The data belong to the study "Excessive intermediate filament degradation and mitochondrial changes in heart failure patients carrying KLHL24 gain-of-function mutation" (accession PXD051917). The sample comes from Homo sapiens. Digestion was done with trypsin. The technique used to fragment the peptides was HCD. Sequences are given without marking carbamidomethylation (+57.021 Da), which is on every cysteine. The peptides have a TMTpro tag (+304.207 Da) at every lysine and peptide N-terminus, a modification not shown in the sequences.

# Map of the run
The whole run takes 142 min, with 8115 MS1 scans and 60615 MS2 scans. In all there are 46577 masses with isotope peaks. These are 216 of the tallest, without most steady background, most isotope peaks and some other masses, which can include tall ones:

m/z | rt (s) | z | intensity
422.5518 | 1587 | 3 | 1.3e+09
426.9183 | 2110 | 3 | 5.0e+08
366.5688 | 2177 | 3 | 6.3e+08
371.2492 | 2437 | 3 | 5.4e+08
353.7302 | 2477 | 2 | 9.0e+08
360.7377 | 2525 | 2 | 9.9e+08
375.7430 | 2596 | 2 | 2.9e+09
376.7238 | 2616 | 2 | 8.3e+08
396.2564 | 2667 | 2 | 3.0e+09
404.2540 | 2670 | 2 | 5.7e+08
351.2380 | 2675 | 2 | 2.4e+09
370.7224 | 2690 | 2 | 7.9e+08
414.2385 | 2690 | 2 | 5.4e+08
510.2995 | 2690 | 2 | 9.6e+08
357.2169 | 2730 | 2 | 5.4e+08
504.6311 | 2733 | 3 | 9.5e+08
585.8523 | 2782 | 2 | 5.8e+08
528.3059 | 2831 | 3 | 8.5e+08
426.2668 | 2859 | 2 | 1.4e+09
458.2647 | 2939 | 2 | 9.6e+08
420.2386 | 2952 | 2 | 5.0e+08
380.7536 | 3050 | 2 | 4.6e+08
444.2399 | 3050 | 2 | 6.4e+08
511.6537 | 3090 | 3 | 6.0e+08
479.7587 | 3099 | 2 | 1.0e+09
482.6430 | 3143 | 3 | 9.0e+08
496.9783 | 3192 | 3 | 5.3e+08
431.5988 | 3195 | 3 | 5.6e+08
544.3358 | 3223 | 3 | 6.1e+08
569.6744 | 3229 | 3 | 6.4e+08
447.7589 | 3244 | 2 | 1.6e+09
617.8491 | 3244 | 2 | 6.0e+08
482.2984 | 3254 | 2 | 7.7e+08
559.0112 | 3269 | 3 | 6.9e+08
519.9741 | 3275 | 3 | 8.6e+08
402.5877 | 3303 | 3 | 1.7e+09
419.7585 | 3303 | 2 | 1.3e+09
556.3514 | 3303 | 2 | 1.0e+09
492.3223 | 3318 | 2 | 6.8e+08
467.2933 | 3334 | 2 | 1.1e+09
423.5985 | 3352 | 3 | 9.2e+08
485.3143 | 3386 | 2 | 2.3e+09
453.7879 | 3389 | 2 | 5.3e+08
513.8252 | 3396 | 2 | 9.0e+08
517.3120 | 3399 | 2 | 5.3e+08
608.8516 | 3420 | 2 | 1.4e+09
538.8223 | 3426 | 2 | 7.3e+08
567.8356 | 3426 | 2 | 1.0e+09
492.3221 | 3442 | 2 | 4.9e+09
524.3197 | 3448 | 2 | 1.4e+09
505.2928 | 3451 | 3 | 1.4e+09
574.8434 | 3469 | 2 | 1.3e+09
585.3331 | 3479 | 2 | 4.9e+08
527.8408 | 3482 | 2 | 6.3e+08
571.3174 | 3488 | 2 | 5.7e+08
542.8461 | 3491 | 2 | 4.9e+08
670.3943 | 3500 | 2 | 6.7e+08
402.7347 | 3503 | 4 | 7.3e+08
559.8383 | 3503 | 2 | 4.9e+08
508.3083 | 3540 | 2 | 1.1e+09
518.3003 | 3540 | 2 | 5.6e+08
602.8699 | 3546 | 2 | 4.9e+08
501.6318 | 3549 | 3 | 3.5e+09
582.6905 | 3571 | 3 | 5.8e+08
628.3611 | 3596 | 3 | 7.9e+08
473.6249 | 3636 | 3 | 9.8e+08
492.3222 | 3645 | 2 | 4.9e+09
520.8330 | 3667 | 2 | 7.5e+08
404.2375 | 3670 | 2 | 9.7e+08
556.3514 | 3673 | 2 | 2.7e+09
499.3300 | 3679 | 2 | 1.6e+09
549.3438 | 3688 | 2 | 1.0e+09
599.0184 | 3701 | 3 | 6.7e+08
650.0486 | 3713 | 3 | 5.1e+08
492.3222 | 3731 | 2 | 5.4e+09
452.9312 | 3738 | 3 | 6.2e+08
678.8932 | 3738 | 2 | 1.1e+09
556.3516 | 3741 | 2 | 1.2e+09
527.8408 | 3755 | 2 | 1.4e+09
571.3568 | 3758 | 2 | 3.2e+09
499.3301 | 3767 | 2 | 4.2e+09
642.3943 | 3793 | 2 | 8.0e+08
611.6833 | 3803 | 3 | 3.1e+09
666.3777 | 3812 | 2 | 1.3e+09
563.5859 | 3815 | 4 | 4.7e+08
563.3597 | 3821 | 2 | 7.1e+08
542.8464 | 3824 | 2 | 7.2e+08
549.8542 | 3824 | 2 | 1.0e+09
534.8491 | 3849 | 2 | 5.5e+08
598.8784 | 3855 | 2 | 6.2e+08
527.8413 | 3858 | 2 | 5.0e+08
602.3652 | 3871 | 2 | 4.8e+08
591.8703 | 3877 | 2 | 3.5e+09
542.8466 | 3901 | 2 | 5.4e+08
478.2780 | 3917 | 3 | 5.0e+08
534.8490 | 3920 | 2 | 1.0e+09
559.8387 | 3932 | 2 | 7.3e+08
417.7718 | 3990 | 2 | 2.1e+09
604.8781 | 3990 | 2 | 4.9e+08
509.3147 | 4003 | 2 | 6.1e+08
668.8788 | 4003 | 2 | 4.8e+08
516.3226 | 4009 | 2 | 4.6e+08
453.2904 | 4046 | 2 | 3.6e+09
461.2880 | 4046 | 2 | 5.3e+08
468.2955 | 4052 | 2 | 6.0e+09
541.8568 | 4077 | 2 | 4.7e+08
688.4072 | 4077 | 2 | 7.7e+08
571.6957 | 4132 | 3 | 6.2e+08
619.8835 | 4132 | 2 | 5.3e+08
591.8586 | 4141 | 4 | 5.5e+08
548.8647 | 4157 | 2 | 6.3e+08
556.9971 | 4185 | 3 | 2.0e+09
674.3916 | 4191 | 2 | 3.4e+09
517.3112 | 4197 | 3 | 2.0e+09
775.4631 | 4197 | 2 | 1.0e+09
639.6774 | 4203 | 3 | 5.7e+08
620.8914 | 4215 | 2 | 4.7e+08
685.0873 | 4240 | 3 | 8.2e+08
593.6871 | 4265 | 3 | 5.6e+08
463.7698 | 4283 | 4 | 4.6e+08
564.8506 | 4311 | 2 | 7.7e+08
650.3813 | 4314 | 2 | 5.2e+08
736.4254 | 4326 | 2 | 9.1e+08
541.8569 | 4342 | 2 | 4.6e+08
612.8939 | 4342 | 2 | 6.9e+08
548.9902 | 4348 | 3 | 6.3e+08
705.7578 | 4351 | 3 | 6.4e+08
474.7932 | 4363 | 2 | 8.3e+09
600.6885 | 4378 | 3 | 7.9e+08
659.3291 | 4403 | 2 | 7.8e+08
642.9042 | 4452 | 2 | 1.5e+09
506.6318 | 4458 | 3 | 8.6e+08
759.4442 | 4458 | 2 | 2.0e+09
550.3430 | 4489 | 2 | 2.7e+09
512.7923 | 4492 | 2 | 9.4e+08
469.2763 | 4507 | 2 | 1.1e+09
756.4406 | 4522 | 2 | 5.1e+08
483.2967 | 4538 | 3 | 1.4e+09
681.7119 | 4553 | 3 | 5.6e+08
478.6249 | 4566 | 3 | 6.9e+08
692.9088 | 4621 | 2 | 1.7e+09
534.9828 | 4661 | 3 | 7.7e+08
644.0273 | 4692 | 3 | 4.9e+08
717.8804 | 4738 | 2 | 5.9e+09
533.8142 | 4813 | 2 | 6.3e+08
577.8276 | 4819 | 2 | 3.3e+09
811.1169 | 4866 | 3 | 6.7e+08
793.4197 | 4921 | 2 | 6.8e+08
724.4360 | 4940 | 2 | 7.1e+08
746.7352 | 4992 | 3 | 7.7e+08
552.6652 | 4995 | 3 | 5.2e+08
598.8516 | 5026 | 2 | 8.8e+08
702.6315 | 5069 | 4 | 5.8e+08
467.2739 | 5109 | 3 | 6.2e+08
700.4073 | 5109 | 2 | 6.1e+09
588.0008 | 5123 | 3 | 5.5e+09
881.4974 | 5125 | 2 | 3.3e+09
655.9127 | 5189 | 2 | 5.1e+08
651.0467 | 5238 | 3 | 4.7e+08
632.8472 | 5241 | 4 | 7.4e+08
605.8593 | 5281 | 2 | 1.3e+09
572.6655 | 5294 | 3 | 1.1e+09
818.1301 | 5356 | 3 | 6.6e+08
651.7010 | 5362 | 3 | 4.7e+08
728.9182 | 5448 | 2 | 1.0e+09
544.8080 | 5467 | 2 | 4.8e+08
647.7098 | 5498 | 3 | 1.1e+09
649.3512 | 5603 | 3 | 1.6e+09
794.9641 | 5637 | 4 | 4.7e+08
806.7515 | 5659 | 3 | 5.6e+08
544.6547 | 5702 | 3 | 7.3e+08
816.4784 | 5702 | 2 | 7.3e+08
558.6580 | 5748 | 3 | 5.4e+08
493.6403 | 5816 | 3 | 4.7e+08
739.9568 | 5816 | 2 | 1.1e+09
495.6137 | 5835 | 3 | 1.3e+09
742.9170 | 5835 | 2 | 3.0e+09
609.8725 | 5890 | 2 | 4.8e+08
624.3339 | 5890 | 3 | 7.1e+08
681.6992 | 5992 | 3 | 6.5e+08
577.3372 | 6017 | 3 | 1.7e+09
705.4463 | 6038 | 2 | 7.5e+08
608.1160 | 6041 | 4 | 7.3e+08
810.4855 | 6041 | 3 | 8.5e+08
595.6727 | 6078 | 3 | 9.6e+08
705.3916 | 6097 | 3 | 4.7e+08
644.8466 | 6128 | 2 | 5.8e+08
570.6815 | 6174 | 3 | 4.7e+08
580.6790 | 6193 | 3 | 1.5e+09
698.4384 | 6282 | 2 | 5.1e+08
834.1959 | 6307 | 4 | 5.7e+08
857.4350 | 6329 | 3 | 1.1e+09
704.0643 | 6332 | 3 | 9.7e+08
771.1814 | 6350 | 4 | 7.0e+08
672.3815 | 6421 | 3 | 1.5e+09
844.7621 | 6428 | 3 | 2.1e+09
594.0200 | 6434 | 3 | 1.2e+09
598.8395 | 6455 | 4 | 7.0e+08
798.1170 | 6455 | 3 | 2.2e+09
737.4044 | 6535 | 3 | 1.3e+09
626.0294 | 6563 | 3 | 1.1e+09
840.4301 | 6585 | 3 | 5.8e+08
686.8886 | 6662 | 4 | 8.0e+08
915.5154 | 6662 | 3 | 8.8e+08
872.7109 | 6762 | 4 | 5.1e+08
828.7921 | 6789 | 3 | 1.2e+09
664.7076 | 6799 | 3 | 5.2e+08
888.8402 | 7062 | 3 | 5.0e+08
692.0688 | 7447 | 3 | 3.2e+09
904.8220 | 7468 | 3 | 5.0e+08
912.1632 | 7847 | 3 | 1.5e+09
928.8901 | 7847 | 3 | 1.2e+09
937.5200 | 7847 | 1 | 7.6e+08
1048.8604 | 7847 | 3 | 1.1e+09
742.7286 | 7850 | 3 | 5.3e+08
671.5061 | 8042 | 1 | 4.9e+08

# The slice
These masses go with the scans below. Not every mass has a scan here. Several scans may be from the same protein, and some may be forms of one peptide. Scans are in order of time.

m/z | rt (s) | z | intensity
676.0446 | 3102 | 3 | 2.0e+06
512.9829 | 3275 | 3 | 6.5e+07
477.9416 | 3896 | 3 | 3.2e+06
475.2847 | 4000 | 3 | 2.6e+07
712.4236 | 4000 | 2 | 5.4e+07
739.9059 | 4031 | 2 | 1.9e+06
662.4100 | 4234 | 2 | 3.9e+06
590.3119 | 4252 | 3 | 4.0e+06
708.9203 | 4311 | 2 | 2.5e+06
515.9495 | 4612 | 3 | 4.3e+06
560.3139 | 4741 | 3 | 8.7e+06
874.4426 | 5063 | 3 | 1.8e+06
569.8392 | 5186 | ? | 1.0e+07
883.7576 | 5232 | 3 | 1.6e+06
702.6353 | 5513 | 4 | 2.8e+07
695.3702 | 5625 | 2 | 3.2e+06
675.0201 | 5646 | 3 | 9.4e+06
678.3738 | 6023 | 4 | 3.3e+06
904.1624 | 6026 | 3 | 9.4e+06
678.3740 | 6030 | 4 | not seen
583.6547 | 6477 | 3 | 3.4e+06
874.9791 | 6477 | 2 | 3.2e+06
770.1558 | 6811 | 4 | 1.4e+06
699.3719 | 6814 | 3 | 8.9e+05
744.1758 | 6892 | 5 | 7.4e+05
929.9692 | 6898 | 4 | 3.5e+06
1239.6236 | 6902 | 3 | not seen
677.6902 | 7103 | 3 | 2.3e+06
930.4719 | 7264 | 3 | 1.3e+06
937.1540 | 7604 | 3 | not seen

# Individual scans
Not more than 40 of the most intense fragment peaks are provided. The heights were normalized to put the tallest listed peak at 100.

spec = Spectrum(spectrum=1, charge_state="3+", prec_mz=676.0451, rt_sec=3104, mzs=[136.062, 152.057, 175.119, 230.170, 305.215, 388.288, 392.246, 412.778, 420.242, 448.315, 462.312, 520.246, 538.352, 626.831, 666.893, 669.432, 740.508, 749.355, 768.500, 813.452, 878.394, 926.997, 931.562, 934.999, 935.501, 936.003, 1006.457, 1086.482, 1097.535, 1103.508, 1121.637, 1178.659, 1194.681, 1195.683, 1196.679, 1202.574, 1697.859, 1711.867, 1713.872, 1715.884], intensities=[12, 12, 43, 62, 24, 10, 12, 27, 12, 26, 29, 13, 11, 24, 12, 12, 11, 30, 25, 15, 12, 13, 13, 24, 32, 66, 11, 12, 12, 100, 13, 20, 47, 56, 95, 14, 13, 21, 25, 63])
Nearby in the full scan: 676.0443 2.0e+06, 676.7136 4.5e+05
Match: SKVPQETQSGGGSR
Confidence: 99%
What each peak is:
* 175.119 = y1
* 305.215 = tag ion
* 392.246 = b1
* 412.778 = b2++
* 462.312 = b3++
* 520.246 = y6
* 749.355 = y8
* 878.394 = y9
* 1006.457 = y10
* 1086.482 = y11-NH3
* 1103.508 = y11
* 1202.574 = y12

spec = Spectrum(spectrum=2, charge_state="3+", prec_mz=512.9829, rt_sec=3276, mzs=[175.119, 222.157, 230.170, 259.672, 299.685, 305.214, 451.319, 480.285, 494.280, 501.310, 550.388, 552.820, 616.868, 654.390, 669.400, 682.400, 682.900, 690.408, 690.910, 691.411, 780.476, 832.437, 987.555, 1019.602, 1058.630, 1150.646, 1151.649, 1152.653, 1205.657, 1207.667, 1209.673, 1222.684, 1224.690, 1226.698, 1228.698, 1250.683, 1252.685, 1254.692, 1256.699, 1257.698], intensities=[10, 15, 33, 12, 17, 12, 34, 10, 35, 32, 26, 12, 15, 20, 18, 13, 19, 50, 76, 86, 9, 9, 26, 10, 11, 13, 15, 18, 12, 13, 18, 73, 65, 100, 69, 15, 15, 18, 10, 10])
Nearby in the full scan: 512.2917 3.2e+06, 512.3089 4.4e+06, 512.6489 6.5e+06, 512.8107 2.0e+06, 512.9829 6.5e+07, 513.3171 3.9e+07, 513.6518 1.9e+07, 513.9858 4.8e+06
Match: GRPAATEVK
Confidence: 99%
What each peak is:
* 259.672 = b2++
* 299.685 = b3-NH3++
* 305.214 = tag ion
* 451.319 = y1
* 494.280 = b7++
* 501.310 = b2-NH3
* 550.388 = y2
* 669.400 = b4-NH3
* 780.476 = y4
* 987.555 = b7
* 1019.602 = y7

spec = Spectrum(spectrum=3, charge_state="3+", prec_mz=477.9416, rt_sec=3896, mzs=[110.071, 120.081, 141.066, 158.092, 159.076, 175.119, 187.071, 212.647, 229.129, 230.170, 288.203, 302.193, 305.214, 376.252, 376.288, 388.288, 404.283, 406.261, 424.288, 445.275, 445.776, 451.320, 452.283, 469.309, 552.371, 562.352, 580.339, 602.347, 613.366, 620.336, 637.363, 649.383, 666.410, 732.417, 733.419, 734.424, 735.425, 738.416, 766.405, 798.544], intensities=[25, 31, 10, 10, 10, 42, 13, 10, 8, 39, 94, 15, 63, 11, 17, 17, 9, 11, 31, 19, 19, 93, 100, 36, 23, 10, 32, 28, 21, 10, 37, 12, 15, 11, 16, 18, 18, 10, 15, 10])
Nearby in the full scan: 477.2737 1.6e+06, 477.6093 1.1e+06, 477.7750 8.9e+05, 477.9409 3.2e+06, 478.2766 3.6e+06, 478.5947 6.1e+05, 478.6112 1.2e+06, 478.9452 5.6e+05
Match: FQGENTK
Confidence: 99%
What each peak is:
* 120.081 = immonium F
* 305.214 = tag ion
* 424.288 = a1
* 451.320 = y1
* 452.283 = b1
* 552.371 = y2
* 580.339 = b2
* 620.336 = b3-NH3
* 637.363 = b3
* 649.383 = y3-NH3
* 666.410 = y3
* 738.416 = a4
* 766.405 = b4

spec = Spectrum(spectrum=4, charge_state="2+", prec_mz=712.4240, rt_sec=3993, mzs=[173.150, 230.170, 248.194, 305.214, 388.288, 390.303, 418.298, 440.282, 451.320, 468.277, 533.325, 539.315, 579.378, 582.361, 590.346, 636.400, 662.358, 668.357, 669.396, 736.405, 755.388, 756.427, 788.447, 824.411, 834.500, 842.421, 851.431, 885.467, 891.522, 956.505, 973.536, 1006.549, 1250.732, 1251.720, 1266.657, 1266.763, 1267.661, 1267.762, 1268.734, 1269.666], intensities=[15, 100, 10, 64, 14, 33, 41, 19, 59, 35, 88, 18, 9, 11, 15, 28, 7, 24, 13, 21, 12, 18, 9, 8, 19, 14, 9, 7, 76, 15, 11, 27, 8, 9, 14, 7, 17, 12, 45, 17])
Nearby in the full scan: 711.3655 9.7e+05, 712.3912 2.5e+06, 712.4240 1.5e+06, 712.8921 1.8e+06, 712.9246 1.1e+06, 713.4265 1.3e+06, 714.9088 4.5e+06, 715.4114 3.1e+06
Match: IDGPTGQK
Confidence: 99%
What each peak is:
* 305.214 = tag ion
* 390.303 = a1
* 418.298 = b1
* 451.320 = y1
* 533.325 = b2
* 579.378 = y2
* 590.346 = b3
* 636.400 = y3
* 788.447 = b5
* 834.500 = y5
* 891.522 = y6
* 956.505 = b7-NH3
* 973.536 = b7
* 1006.549 = y7
Probably mixed in: YAESSMK, charge 2, m/z 712.39; its peaks: b2 539.315, y2 582.361, b3 668.357, y3 669.396, b4 755.388, y4 756.427, b5 842.421, y5 885.467

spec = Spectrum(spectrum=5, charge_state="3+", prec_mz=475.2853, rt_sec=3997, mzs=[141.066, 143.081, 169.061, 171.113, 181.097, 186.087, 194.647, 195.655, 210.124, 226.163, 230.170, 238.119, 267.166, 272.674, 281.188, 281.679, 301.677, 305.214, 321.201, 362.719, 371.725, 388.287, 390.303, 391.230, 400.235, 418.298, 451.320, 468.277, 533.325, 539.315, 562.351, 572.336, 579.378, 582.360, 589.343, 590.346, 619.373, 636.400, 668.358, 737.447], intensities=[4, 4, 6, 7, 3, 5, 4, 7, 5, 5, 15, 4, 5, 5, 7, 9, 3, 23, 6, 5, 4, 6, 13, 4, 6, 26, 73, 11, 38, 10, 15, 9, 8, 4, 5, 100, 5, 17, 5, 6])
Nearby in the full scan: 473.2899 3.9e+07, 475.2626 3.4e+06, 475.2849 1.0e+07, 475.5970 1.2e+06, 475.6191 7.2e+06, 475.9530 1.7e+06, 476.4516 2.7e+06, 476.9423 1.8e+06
The same neutral mass as scan 4, at another charge and at about the same time. The peaks in common include scan 4's b1, b2, b3, y1, y2 and y3.
Match: IDGPTGQK
Confidence: 99%
What each peak is:
* 186.087 = internal GQ
* 226.163 = y1++
* 281.679 = y2-NH3++
* 305.214 = tag ion
* 390.303 = a1
* 418.298 = b1
* 451.320 = y1
* 533.325 = b2
* 562.351 = a3
* 572.336 = b3-H2O
* 579.378 = y2
* 590.346 = b3
* 619.373 = y3-NH3
* 636.400 = y3
* 737.447 = y4

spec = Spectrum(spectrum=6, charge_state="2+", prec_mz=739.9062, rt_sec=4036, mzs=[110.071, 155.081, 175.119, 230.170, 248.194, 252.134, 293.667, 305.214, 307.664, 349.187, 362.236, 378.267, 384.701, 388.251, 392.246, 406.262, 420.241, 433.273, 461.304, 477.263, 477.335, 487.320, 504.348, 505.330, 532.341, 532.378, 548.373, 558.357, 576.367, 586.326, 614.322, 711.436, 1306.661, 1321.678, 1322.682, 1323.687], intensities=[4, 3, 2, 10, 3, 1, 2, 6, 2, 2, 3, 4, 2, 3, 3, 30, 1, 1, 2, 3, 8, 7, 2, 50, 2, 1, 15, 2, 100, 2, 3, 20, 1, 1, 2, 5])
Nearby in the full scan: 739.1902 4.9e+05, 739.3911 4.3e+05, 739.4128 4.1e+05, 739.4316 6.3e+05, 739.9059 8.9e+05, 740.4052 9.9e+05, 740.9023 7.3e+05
Match: QVQFNPGQTR
Confidence: 90%
What each peak is:
* 175.119 = y1
* 305.214 = tag ion
* 433.273 = b1
* 504.348 = a2
* 532.341 = b2

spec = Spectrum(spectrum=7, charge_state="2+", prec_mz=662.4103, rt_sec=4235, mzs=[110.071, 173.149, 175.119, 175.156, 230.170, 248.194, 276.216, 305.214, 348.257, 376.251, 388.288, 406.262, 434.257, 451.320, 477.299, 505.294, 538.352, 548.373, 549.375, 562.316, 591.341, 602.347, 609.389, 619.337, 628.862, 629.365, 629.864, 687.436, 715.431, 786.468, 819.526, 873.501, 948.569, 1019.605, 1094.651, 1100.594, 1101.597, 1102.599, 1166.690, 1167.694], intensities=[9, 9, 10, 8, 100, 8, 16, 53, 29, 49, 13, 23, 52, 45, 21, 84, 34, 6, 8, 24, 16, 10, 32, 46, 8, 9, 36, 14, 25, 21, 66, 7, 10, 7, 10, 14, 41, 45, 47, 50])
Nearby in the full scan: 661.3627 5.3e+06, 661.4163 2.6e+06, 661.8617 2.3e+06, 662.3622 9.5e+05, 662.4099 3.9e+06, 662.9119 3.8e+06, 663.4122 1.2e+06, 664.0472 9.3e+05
Match: AEPLASK
Confidence: 99%
What each peak is:
* 305.214 = tag ion
* 348.257 = a1
* 376.251 = b1
* 451.320 = y1
* 477.299 = a2
* 505.294 = b2
* 538.352 = y2
* 602.347 = b3
* 609.389 = y3
* 687.436 = a4
* 715.431 = b4
* 786.468 = b5
* 819.526 = y5
* 873.501 = b6
* 948.569 = y6

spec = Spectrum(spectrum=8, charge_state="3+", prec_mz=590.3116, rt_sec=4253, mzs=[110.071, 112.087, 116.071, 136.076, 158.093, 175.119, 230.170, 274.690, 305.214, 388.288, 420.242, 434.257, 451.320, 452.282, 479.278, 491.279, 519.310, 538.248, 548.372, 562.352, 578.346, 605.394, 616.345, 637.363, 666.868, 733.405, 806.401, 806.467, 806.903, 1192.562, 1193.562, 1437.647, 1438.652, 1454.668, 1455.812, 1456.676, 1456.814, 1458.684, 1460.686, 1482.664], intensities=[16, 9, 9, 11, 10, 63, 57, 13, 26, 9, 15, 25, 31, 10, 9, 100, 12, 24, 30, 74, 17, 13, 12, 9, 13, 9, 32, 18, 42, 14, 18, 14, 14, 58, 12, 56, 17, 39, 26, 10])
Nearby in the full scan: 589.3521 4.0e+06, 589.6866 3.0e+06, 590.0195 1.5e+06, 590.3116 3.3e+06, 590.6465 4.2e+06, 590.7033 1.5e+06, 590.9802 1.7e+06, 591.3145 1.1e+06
Match: DKSYETMMR
Confidence: 90%
What each peak is:
* 112.087 = immonium R-NH3
* 136.076 = immonium Y
* 158.093 = y1-NH3
* 175.119 = y1
* 305.214 = tag ion
* 420.242 = b1
* 538.248 = y4
* 616.345 = b5++
* 666.868 = b6++

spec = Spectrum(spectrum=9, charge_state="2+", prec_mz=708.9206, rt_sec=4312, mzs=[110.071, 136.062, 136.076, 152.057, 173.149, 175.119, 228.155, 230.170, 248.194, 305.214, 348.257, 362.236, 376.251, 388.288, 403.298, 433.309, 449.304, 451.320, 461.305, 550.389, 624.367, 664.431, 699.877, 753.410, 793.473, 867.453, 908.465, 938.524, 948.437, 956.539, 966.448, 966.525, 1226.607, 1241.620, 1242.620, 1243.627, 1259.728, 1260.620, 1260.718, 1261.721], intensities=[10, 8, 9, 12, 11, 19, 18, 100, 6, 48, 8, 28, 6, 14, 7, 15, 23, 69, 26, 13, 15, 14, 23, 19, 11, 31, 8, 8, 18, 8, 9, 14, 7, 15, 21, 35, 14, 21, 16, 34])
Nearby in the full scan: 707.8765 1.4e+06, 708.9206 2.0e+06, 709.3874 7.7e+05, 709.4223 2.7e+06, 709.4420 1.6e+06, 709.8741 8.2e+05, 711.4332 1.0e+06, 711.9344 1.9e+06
Match: GVYENVK
Confidence: 99%
What each peak is:
* 136.076 = immonium Y
* 305.214 = tag ion
* 362.236 = b1
* 433.309 = a2
* 451.320 = y1
* 461.305 = b2
* 550.389 = y2
* 624.367 = b3
* 664.431 = y3
* 753.410 = b4
* 793.473 = y4
* 867.453 = b5
* 938.524 = y5-H2O
* 956.539 = y5
* 966.525 = b6

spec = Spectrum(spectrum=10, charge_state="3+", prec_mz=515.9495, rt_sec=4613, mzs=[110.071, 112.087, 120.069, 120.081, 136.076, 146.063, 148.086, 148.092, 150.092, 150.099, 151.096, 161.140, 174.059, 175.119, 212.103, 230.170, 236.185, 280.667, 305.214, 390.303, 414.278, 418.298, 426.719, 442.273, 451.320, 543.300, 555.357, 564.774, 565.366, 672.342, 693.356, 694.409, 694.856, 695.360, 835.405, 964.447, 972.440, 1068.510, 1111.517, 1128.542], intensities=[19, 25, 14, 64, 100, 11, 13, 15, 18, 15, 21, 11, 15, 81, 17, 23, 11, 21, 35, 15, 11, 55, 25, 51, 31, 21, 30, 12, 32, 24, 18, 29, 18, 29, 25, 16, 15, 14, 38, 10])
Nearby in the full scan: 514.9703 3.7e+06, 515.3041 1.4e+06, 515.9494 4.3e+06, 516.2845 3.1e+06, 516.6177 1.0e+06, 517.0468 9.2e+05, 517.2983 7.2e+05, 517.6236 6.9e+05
Match: IFEYETQRR
Confidence: 99%
What each peak is:
* 112.087 = immonium R-NH3
* 120.081 = immonium F
* 136.076 = immonium Y
* 175.119 = y1
* 280.667 = y4++
* 305.214 = tag ion
* 390.303 = a1
* 418.298 = b1
* 426.719 = y6++
* 543.300 = y4-NH3
* 564.774 = y8++
* 565.366 = b2
* 672.342 = y5-NH3
* 694.409 = b3
* 835.405 = y6-NH3
* 964.447 = y7-NH3
* 1111.517 = y8-NH3
* 1128.542 = y8

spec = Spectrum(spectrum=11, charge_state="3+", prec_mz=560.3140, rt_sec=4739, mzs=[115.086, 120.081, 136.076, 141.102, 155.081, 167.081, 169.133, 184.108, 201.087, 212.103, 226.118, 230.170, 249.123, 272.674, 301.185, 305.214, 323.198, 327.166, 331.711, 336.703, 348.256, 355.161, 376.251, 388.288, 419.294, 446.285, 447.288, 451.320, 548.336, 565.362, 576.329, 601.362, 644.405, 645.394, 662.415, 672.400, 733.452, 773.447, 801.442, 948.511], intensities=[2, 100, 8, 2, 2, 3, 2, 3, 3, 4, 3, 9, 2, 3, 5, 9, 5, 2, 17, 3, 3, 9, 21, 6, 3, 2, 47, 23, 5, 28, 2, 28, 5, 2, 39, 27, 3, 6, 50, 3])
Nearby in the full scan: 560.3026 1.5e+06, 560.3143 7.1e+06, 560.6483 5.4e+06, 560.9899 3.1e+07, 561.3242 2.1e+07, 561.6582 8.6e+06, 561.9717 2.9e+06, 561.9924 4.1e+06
Match: QGTYYDPVK
Confidence: 55%
What each peak is:
* 136.076 = immonium Y
* 305.214 = tag ion
* 451.320 = y1

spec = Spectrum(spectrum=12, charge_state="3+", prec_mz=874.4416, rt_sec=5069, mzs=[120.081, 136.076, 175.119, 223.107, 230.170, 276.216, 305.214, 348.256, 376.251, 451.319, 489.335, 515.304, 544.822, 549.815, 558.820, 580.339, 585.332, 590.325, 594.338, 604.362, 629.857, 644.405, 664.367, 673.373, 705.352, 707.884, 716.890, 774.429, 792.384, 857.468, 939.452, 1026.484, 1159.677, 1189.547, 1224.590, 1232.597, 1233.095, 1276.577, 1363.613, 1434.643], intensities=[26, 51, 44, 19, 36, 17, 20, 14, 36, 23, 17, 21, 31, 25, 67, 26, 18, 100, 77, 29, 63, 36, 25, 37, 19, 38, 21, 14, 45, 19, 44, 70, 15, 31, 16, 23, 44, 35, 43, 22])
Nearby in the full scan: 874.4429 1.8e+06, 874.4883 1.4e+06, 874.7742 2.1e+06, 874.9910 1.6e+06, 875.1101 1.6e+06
Match: RLSPPSSSAASSYSFSDLNSTR
Confidence: 99%
What each peak is:
* 120.081 = immonium F
* 136.076 = immonium Y
* 175.119 = y1
* 305.214 = tag ion
* 515.304 = b7++
* 549.815 = b8-H2O++
* 558.820 = b8++
* 585.332 = b9-H2O++
* 590.325 = y5
* 594.338 = b9++
* 629.857 = b10++
* 644.405 = b3-NH3
* 664.367 = b11-H2O++
* 673.373 = b11++
* 705.352 = y6
* 707.884 = b12-H2O++
* 716.890 = b12++
* 792.384 = y7
* 939.452 = y8
* 1026.484 = y9
* 1189.547 = y10
* 1276.577 = y11
* 1363.613 = y12
* 1434.643 = y13

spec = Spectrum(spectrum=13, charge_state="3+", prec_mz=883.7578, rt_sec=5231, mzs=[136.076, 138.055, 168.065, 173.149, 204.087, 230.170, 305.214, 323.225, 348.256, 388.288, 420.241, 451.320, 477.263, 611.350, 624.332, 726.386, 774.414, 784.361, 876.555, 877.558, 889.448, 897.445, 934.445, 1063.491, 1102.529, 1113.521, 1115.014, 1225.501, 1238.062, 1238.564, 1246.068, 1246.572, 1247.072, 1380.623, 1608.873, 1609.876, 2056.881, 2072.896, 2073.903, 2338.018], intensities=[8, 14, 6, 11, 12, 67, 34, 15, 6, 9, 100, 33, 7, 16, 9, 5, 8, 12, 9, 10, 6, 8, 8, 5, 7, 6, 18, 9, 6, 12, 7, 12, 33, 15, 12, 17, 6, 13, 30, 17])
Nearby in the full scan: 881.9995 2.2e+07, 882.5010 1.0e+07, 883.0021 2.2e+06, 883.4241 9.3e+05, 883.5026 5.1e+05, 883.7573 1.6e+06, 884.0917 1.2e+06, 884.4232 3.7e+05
Match: N(deam)GFCLNTRPGYECYCK picked at isotope +1
Confidence: 90%
What each peak is:
* 136.076 = immonium Y
* 305.214 = tag ion
* 420.241 = b1
* 451.320 = y1
* 477.263 = b2
* 611.350 = y2
* 624.332 = b3
* 774.414 = y3
* 784.361 = b4
* 897.445 = b5
* 934.445 = y4
* 1063.491 = y5
* 1115.014 = y15++
* 1380.623 = y8

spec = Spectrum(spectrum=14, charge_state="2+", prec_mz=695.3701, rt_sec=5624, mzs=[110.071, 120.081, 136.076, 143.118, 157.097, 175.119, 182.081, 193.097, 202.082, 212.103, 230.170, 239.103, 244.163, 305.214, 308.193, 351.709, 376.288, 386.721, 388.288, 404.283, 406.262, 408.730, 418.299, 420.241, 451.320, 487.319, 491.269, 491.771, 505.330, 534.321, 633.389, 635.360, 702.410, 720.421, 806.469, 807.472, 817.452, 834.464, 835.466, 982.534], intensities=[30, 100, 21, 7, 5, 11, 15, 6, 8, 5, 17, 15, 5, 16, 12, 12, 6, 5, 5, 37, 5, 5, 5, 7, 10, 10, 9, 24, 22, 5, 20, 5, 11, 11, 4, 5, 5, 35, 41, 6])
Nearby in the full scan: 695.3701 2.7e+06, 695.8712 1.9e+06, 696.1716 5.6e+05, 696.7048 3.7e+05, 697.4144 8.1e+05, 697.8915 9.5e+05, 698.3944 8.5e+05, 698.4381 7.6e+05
Match: VTQSNFAVGY
Confidence: 99%
What each peak is:
* 120.081 = immonium F
* 136.076 = immonium Y
* 157.097 = internal VG
* 182.081 = y1
* 202.082 = internal SN
* 239.103 = y2
* 305.214 = tag ion
* 376.288 = a1
* 404.283 = b1
* 487.319 = b2-H2O
* 505.330 = b2
* 633.389 = b3
* 702.410 = b4-H2O
* 720.421 = b4
* 806.469 = a5
* 834.464 = b5

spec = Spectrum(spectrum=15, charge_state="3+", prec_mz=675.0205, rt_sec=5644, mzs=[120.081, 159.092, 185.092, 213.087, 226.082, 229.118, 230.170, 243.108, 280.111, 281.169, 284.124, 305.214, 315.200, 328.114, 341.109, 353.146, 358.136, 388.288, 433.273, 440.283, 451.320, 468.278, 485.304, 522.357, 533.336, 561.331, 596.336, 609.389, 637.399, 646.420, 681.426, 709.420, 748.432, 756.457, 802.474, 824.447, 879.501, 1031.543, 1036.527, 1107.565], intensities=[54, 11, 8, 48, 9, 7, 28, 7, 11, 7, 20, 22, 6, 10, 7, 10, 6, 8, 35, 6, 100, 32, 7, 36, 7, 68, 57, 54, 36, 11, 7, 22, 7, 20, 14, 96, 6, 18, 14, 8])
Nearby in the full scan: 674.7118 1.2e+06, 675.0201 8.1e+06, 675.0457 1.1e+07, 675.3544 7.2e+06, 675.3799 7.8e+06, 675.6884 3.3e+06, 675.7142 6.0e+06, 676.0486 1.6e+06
Match: YQIDPDACFSAK
Confidence: 99%
What each peak is:
* 120.081 = immonium F
* 185.092 = internal DP-CO
* 213.087 = internal DP
* 229.118 = internal ID
* 284.124 = internal PDA
* 305.214 = tag ion
* 328.114 = internal DPD
* 440.283 = a1
* 451.320 = y1
* 468.278 = b1
* 522.357 = y2
* 596.336 = b2
* 609.389 = y3
* 681.426 = a3
* 709.420 = b3
* 756.457 = y4
* 824.447 = b4
* 1036.527 = b6
* 1107.565 = b7

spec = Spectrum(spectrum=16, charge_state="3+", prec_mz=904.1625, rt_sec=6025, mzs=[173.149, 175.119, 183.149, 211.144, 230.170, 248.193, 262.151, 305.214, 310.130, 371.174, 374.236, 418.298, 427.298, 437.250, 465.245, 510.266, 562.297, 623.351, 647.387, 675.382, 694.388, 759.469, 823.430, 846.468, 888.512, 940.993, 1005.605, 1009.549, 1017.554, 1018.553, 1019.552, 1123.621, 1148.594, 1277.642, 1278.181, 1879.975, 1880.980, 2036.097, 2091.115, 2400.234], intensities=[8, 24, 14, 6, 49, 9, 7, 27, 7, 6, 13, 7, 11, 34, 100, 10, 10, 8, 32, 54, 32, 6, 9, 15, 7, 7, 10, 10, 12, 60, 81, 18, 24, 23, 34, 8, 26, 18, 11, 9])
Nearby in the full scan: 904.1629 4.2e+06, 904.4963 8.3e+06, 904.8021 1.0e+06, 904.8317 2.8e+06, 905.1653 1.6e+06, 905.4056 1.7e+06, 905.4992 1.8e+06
Match: CPLPGTAKEEPVEALTFSR
Confidence: 99%
What each peak is:
* 175.119 = y1
* 183.149 = internal PL-CO
* 211.144 = internal PL
* 262.151 = y2
* 305.214 = tag ion
* 437.250 = a1
* 465.245 = b1
* 510.266 = y4
* 562.297 = b2
* 623.351 = y5
* 647.387 = a3
* 675.382 = b3
* 694.388 = y6
* 759.469 = internal PGTAK
* 823.430 = y7
* 846.468 = b10++
* 888.512 = internal PGTAKE
* 1009.549 = y16-H2O++
* 1018.553 = y16++
* 1019.552 = y9
* 1123.621 = y18++
* 1148.594 = y10
* 1277.642 = y11
* 2036.097 = y16

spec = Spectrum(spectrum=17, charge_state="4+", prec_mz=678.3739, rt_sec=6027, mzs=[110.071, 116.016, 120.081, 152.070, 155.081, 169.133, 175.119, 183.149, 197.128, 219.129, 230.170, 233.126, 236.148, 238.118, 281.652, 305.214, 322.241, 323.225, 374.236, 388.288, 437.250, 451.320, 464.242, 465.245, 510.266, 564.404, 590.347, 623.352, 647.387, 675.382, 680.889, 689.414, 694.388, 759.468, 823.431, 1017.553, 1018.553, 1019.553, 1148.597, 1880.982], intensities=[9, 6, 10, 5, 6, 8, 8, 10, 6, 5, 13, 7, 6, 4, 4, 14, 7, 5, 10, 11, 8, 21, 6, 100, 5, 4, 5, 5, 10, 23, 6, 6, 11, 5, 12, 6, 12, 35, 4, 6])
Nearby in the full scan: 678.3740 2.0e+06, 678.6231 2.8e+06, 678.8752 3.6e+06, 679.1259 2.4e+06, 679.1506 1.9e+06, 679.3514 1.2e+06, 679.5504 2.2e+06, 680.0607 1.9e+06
The same neutral mass as scan 16, at another charge and at about the same time. Shared peaks include that scan's y1, y4, y5, y6, y7, y9, y10 and y16++.
Match: CPLPGTAKEEPVEALTFSR
Confidence: 99%
What each peak is:
* 120.081 = immonium F
* 155.081 = internal PG
* 169.133 = internal PV-CO
* 175.119 = y1
* 197.128 = internal PV
* 305.214 = tag ion
* 437.250 = a1
* 465.245 = b1
* 510.266 = y4
* 623.352 = y5
* 647.387 = a3
* 675.382 = b3
* 694.388 = y6
* 759.468 = internal PGTAK
* 823.431 = y7
* 1018.553 = y16++
* 1019.553 = y9
* 1148.597 = y10

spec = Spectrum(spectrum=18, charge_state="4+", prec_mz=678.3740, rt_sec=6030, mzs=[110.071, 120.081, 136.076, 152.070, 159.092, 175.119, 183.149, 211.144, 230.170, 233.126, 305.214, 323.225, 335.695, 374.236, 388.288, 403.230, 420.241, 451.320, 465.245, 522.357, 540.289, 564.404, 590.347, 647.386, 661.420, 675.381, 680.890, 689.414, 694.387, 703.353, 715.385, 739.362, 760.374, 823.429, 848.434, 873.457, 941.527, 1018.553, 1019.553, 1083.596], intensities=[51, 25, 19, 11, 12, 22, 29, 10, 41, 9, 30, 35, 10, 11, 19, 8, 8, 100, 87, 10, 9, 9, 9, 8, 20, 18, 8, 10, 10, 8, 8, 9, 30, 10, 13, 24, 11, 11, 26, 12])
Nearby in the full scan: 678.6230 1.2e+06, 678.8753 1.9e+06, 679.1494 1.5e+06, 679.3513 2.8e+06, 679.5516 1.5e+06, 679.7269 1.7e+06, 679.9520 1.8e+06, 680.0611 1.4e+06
Same precursor as scan 17 and at about the same time. The peaks in common include scan 17's b1, b3, y1, y6, y7, y9 and y16++.
Match: CPLPGTAKEEPVEALTFSR
Confidence: 90%
What each peak is:
* 120.081 = immonium F
* 175.119 = y1
* 305.214 = tag ion
* 465.245 = b1
* 647.386 = a3
* 675.381 = b3
* 694.387 = y6
* 823.429 = y7
* 1018.553 = y16++
* 1019.553 = y9

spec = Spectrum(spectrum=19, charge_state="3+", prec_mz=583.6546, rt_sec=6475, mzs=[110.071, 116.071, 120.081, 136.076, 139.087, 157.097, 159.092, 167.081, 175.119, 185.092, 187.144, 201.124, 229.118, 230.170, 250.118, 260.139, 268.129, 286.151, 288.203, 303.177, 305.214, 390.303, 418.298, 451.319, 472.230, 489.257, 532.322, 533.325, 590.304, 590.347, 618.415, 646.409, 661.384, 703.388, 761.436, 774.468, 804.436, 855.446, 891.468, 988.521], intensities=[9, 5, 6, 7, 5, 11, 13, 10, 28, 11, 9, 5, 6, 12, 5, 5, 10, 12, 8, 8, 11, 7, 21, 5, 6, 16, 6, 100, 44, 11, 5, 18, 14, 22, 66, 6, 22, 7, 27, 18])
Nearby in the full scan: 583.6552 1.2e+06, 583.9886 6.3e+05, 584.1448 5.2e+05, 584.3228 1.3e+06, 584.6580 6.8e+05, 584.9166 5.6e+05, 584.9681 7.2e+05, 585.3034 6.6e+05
Match: LDIDPSTITWQR
Confidence: 99%
What each peak is:
* 157.097 = internal PS-CO
* 159.092 = immonium W
* 167.081 = internal PS-H2O
* 175.119 = y1
* 185.092 = internal PS
* 201.124 = internal DI-CO
* 229.118 = internal DI
* 286.151 = y2-NH3
* 303.177 = y2
* 305.214 = tag ion
* 390.303 = a1
* 418.298 = b1
* 472.230 = y3-NH3
* 489.257 = y3
* 533.325 = b2
* 590.304 = y4
* 618.415 = a3
* 646.409 = b3
* 703.388 = y5
* 761.436 = b4
* 804.436 = y6
* 891.468 = y7
* 988.521 = y8

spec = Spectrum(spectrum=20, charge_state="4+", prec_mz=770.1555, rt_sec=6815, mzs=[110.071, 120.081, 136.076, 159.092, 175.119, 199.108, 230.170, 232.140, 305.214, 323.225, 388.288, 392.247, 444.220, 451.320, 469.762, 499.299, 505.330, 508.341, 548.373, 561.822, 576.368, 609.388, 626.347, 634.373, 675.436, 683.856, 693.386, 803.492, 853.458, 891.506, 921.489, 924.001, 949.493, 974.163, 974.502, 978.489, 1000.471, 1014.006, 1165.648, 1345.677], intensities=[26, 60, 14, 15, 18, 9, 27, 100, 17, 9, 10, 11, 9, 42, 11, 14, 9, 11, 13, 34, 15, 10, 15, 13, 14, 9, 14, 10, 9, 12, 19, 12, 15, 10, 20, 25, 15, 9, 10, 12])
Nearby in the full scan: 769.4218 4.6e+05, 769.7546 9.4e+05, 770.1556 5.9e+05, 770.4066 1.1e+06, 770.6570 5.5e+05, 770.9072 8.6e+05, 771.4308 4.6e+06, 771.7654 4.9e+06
Match: SFSMQDLTLIRDEDALPLQRPDGR
Confidence: 90%
What each peak is:
* 120.081 = immonium F
* 175.119 = y1
* 232.140 = y2
* 305.214 = tag ion
* 392.247 = b1
* 444.220 = y4
* 469.762 = y8++
* 561.822 = y10++
* 626.347 = b3
* 683.856 = y12++
* 693.386 = y18+++
* 921.489 = y8-NH3
* 924.001 = y16-NH3++
* 949.493 = b22+++
* 978.489 = b14++
* 1000.471 = b6
* 1014.006 = b15++

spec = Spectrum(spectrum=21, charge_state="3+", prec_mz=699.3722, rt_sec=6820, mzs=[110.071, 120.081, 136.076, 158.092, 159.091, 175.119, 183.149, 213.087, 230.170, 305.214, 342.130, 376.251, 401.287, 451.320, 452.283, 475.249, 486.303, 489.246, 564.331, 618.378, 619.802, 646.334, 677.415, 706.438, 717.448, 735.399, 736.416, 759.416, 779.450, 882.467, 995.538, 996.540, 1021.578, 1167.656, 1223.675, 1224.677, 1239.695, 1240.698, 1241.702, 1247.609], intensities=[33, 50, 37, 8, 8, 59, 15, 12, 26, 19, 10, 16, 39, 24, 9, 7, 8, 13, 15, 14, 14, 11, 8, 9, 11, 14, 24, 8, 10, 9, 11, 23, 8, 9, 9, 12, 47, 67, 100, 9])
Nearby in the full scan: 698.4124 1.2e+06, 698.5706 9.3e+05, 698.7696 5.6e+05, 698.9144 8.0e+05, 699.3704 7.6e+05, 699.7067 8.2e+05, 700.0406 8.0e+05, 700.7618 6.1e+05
Match: SLSSGIPDEFICPITR
Confidence: 90%
What each peak is:
* 120.081 = immonium F
* 158.092 = y1-NH3
* 175.119 = y1
* 305.214 = tag ion
* 342.130 = internal PDE
* 486.303 = y4
* 646.334 = y5
* 736.416 = b5
* 759.416 = y6
* 1247.609 = y10
Probably mixed in: TTGIVMDSGDGVTHTVPIYEGYALPHAILR, charge 5, m/z 698.37; its peaks: y3 401.287, b3 564.331, b4 677.415, y6 706.438

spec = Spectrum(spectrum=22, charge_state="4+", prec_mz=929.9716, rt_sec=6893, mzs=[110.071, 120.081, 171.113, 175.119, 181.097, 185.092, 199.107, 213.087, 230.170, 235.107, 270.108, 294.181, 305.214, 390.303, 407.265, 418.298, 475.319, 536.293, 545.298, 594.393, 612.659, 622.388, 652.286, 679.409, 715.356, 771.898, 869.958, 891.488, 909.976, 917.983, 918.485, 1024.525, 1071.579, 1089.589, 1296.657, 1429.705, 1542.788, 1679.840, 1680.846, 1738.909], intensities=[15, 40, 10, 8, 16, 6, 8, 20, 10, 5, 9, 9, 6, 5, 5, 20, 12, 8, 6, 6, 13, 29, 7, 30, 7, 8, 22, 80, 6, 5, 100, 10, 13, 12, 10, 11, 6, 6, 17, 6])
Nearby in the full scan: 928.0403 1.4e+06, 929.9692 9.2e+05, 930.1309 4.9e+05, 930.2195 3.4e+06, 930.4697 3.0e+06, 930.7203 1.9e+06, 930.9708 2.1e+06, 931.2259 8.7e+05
Match: IGFGPDPTFSSCVPDPPVISEEKGPCYR
Confidence: 90%
What each peak is:
* 120.081 = immonium F
* 171.113 = internal PT-CO
* 175.119 = y1
* 181.097 = internal PT-H2O
* 185.092 = internal PD-CO
* 199.107 = internal PT
* 213.087 = internal PD
* 235.107 = internal FS
* 270.108 = internal GPD
* 294.181 = internal PPV
* 305.214 = tag ion
* 390.303 = a1
* 407.265 = internal PPVI
* 418.298 = b1
* 475.319 = b2
* 594.393 = a3
* 612.659 = y13+++
* 622.388 = b3
* 652.286 = y5
* 679.409 = b4
* 715.356 = y9++
* 771.898 = y10++
* 869.958 = y12++
* 891.488 = b6
* 909.976 = y13-NH3++
* 918.485 = y13++
* 1024.525 = y15++
* 1071.579 = b8-H2O
* 1089.589 = b8
* 1429.705 = y9
* 1542.788 = y10
* 1738.909 = y12

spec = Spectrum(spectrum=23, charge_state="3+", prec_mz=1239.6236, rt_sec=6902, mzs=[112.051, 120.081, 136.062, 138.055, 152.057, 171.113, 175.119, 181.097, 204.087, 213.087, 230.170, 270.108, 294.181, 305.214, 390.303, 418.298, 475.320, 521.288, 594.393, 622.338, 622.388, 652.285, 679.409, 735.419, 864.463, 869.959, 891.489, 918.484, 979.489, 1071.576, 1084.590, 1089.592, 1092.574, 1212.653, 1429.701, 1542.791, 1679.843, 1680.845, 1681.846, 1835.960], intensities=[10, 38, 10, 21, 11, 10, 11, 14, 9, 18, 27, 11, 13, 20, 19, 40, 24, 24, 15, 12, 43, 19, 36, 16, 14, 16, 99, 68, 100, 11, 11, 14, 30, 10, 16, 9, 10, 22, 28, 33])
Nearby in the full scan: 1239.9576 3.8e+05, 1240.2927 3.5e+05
Same neutral mass as scan 22, in a different charge state and at about the same time. Shared peaks include scan 22's b6, b8, y1, y5, y9, y10, y12++ and y13++.
Match: IGFGPDPTFSSCVPDPPVISEEKGPCYR
Confidence: 90%
What each peak is:
* 120.081 = immonium F
* 175.119 = y1
* 213.087 = internal PD
* 270.108 = internal GPD
* 294.181 = internal PPV
* 305.214 = tag ion
* 390.303 = a1
* 418.298 = b1
* 475.320 = b2
* 594.393 = a3
* 622.388 = b3
* 652.285 = y5
* 679.409 = b4
* 869.959 = y12++
* 891.489 = b6
* 918.484 = y13++
* 1071.576 = b8-H2O
* 1084.590 = y6
* 1089.592 = b8
* 1429.701 = y9
* 1542.791 = y10
* 1835.960 = y13

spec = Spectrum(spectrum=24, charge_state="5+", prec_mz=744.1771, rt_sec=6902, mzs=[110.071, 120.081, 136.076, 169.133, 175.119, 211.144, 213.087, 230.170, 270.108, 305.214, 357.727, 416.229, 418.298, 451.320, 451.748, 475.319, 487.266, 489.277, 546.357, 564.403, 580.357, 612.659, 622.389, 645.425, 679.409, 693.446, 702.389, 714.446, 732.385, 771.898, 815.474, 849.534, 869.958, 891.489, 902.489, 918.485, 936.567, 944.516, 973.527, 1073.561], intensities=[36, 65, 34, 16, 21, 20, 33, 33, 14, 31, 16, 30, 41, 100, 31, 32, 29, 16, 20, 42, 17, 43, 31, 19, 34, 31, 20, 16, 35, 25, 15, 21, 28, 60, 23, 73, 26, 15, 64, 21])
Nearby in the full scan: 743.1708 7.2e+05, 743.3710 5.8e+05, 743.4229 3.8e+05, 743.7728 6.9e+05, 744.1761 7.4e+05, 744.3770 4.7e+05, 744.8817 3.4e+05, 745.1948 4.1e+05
Same neutral mass as scan 23, in a different charge state and at about the same time. Shared peaks include that scan's b1, b2, b3, b4, b6, y1, y12++ and y13++.
Match: IGFGPDPTFSSCVPDPPVISEEKGPCYR
Confidence: 90%
What each peak is:
* 120.081 = immonium F
* 136.076 = immonium Y
* 175.119 = y1
* 270.108 = internal GPD
* 305.214 = tag ion
* 418.298 = b1
* 475.319 = b2
* 612.659 = y13+++
* 622.389 = b3
* 679.409 = b4
* 771.898 = y10++
* 869.958 = y12++
* 891.489 = b6
* 918.485 = y13++

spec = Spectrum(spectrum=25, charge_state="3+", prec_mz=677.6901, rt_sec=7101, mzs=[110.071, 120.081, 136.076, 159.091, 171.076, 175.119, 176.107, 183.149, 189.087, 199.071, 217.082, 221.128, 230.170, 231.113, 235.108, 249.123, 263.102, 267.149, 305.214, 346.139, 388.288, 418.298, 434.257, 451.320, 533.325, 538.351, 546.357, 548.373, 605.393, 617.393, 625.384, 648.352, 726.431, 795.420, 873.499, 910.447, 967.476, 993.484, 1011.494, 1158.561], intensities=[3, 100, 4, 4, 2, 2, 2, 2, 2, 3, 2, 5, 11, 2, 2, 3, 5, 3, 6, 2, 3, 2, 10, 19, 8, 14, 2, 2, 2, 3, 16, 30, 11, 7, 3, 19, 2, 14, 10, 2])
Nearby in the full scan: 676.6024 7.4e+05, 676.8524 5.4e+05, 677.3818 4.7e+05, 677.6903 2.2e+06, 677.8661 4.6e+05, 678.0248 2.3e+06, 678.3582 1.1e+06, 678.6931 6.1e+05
Match: EVDFDTFFTSSK
Confidence: 99%
What each peak is:
* 120.081 = immonium F
* 171.076 = internal TS-H2O
* 189.087 = internal TS
* 199.071 = internal DT-H2O
* 217.082 = internal DT
* 221.128 = internal TF-CO
* 231.113 = internal TF-H2O
* 235.108 = internal DF-CO
* 249.123 = internal TF
* 263.102 = internal DF
* 305.214 = tag ion
* 434.257 = b1
* 451.320 = y1
* 533.325 = b2
* 538.351 = y2
* 625.384 = y3
* 648.352 = b3
* 726.431 = y4
* 795.420 = b4
* 873.499 = y5
* 910.447 = b5
* 993.484 = b6-H2O
* 1011.494 = b6
* 1158.561 = b7

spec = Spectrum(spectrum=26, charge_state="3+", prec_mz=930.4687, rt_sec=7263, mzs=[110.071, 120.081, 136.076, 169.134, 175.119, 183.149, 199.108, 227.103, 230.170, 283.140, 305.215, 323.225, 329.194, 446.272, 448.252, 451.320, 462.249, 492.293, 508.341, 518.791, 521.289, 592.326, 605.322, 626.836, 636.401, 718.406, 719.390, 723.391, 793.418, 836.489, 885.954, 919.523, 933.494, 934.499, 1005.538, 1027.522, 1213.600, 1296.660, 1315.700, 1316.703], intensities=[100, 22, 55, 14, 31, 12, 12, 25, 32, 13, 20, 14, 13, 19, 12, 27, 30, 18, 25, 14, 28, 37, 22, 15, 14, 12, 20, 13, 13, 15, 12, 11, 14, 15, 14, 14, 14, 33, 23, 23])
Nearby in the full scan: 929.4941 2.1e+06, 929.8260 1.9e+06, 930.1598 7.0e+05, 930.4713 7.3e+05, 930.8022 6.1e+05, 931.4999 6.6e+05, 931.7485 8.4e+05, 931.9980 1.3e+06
Match: SEPTYNQPVQQWSFVSDFAVR
Confidence: 90%
What each peak is:
* 120.081 = immonium F
* 136.076 = immonium Y
* 175.119 = y1
* 305.215 = tag ion
* 492.293 = y4
* 521.289 = b2
* 719.390 = b4
* 793.418 = y7
* 1027.522 = y9
* 1213.600 = y10
Probably mixed in: GENITNAPELQPNAVTWGIFPGR, charge 3, m/z 929.16; its peaks: y3 329.194, b3 605.322, b4 718.406, b6 933.494

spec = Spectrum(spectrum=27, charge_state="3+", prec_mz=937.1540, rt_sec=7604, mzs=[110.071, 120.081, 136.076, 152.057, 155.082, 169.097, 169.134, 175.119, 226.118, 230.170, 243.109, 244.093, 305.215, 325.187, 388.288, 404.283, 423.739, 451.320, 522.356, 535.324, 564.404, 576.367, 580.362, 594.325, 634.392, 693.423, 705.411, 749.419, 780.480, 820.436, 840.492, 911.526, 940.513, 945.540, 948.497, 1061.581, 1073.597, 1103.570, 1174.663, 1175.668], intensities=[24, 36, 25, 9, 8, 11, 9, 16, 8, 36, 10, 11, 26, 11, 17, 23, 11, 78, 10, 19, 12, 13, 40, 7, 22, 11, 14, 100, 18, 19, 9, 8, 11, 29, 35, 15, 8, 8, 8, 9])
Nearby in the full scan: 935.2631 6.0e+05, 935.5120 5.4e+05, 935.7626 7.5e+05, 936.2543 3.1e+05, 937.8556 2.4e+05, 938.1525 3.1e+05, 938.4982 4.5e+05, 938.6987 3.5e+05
Match: VMVDPVQNLGDSFYCSIEK
Confidence: 99%
What each peak is:
* 120.081 = immonium F
* 136.076 = immonium Y
* 243.109 = internal QN
* 305.215 = tag ion
* 325.187 = internal PVQ
* 404.283 = b1
* 451.320 = y1
* 535.324 = b2
* 580.362 = y2
* 634.392 = b3
* 749.419 = b4
* 780.480 = y4
* 940.513 = y5
* 945.540 = b6
* 1073.597 = b7
* 1103.570 = y6

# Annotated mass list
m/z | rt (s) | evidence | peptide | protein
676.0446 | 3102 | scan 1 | SKVPQETQSGGGSR | LTBP1
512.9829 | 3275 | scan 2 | GRPAATEVK | PSIP1
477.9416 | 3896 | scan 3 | FQGENTK | CCDC124
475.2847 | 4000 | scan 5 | IDGPTGQK | LTBP1
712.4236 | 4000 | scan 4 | IDGPTGQK | LTBP1
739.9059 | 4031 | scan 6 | QVQFNPGQTR | FREM2
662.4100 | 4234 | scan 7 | AEPLASK | REEP2
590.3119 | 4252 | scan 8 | DKSYETMMR | REEP2
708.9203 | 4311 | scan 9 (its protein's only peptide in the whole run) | GVYENVK | RHBDF1 (rests on one peptide)
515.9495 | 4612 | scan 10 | IFEYETQRR | EMD
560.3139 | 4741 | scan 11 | QGTYYDPVK (uncertain) | LTBP1, if the peptide is right
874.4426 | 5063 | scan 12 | RLSPPSSSAASSYSFSDLNSTR | EMD
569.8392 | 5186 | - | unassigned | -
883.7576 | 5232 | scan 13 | N(deam)GFCLNTRPGYECYCK picked at isotope +1 | LTBP1
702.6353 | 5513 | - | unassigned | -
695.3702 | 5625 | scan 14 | VTQSNFAVGY | VDAC1
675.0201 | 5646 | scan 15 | YQIDPDACFSAK | VDAC1
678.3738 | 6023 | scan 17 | CPLPGTAKEEPVEALTFSR | a variant or close relative of LTBP1
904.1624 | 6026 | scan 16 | CPLPGTAKEEPVEALTFSR | a variant or close relative of LTBP1
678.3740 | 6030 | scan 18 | CPLPGTAKEEPVEALTFSR | a variant or close relative of LTBP1
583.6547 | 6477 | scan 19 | LDIDPSTITWQR | MTHFD1L
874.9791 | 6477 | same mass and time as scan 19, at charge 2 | LDIDPSTITWQR | MTHFD1L
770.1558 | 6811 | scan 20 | SFSMQDLTLIRDEDALPLQRPDGR | REEP2
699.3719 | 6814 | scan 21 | SLSSGIPDEFICPITR | WDSUB1
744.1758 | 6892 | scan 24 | IGFGPDPTFSSCVPDPPVISEEKGPCYR | LTBP1
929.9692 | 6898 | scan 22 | IGFGPDPTFSSCVPDPPVISEEKGPCYR | LTBP1
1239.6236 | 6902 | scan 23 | IGFGPDPTFSSCVPDPPVISEEKGPCYR | LTBP1
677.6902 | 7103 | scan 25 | EVDFDTFFTSSK | FREM2
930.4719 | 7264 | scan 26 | SEPTYNQPVQQWSFVSDFAVR | FREM2
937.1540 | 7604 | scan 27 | VMVDPVQNLGDSFYCSIEK | FREM2

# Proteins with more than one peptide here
- Scans 1, 4, 5, 13, 16, 17, 18, 22, 23 and 24: 5 peptides of Latent-transforming growth factor beta-binding protein 1 (LTBP1, Q14766) or of its close relatives. Scan 11 may belong here too.
- Scans 6, 25, 26 and 27: 4 peptides of FRAS1-related extracellular matrix protein 2 (FREM2, Q5SZK8). These scans cover residues 1825-1834, 2452-2463, 2785-2805 and 2898-2916 of its 3169 residues.
- Scans 7, 8 and 20: 3 peptides of Receptor expression-enhancing protein 2 (REEP2, Q9BRK0). These scans cover residues 112-120, 148-171 and 229-235 of its 252 residues.
- Scans 10 and 12: 2 peptides of Emerin (EMD, P50402). These scans cover residues 38-68 of its 254 residues.
- Scans 14 and 15: 2 peptides of Non-selective voltage-gated ion channel VDAC1 (VDAC1, P21796). These scans cover residues 164-173 and 225-236 of its 283 residues.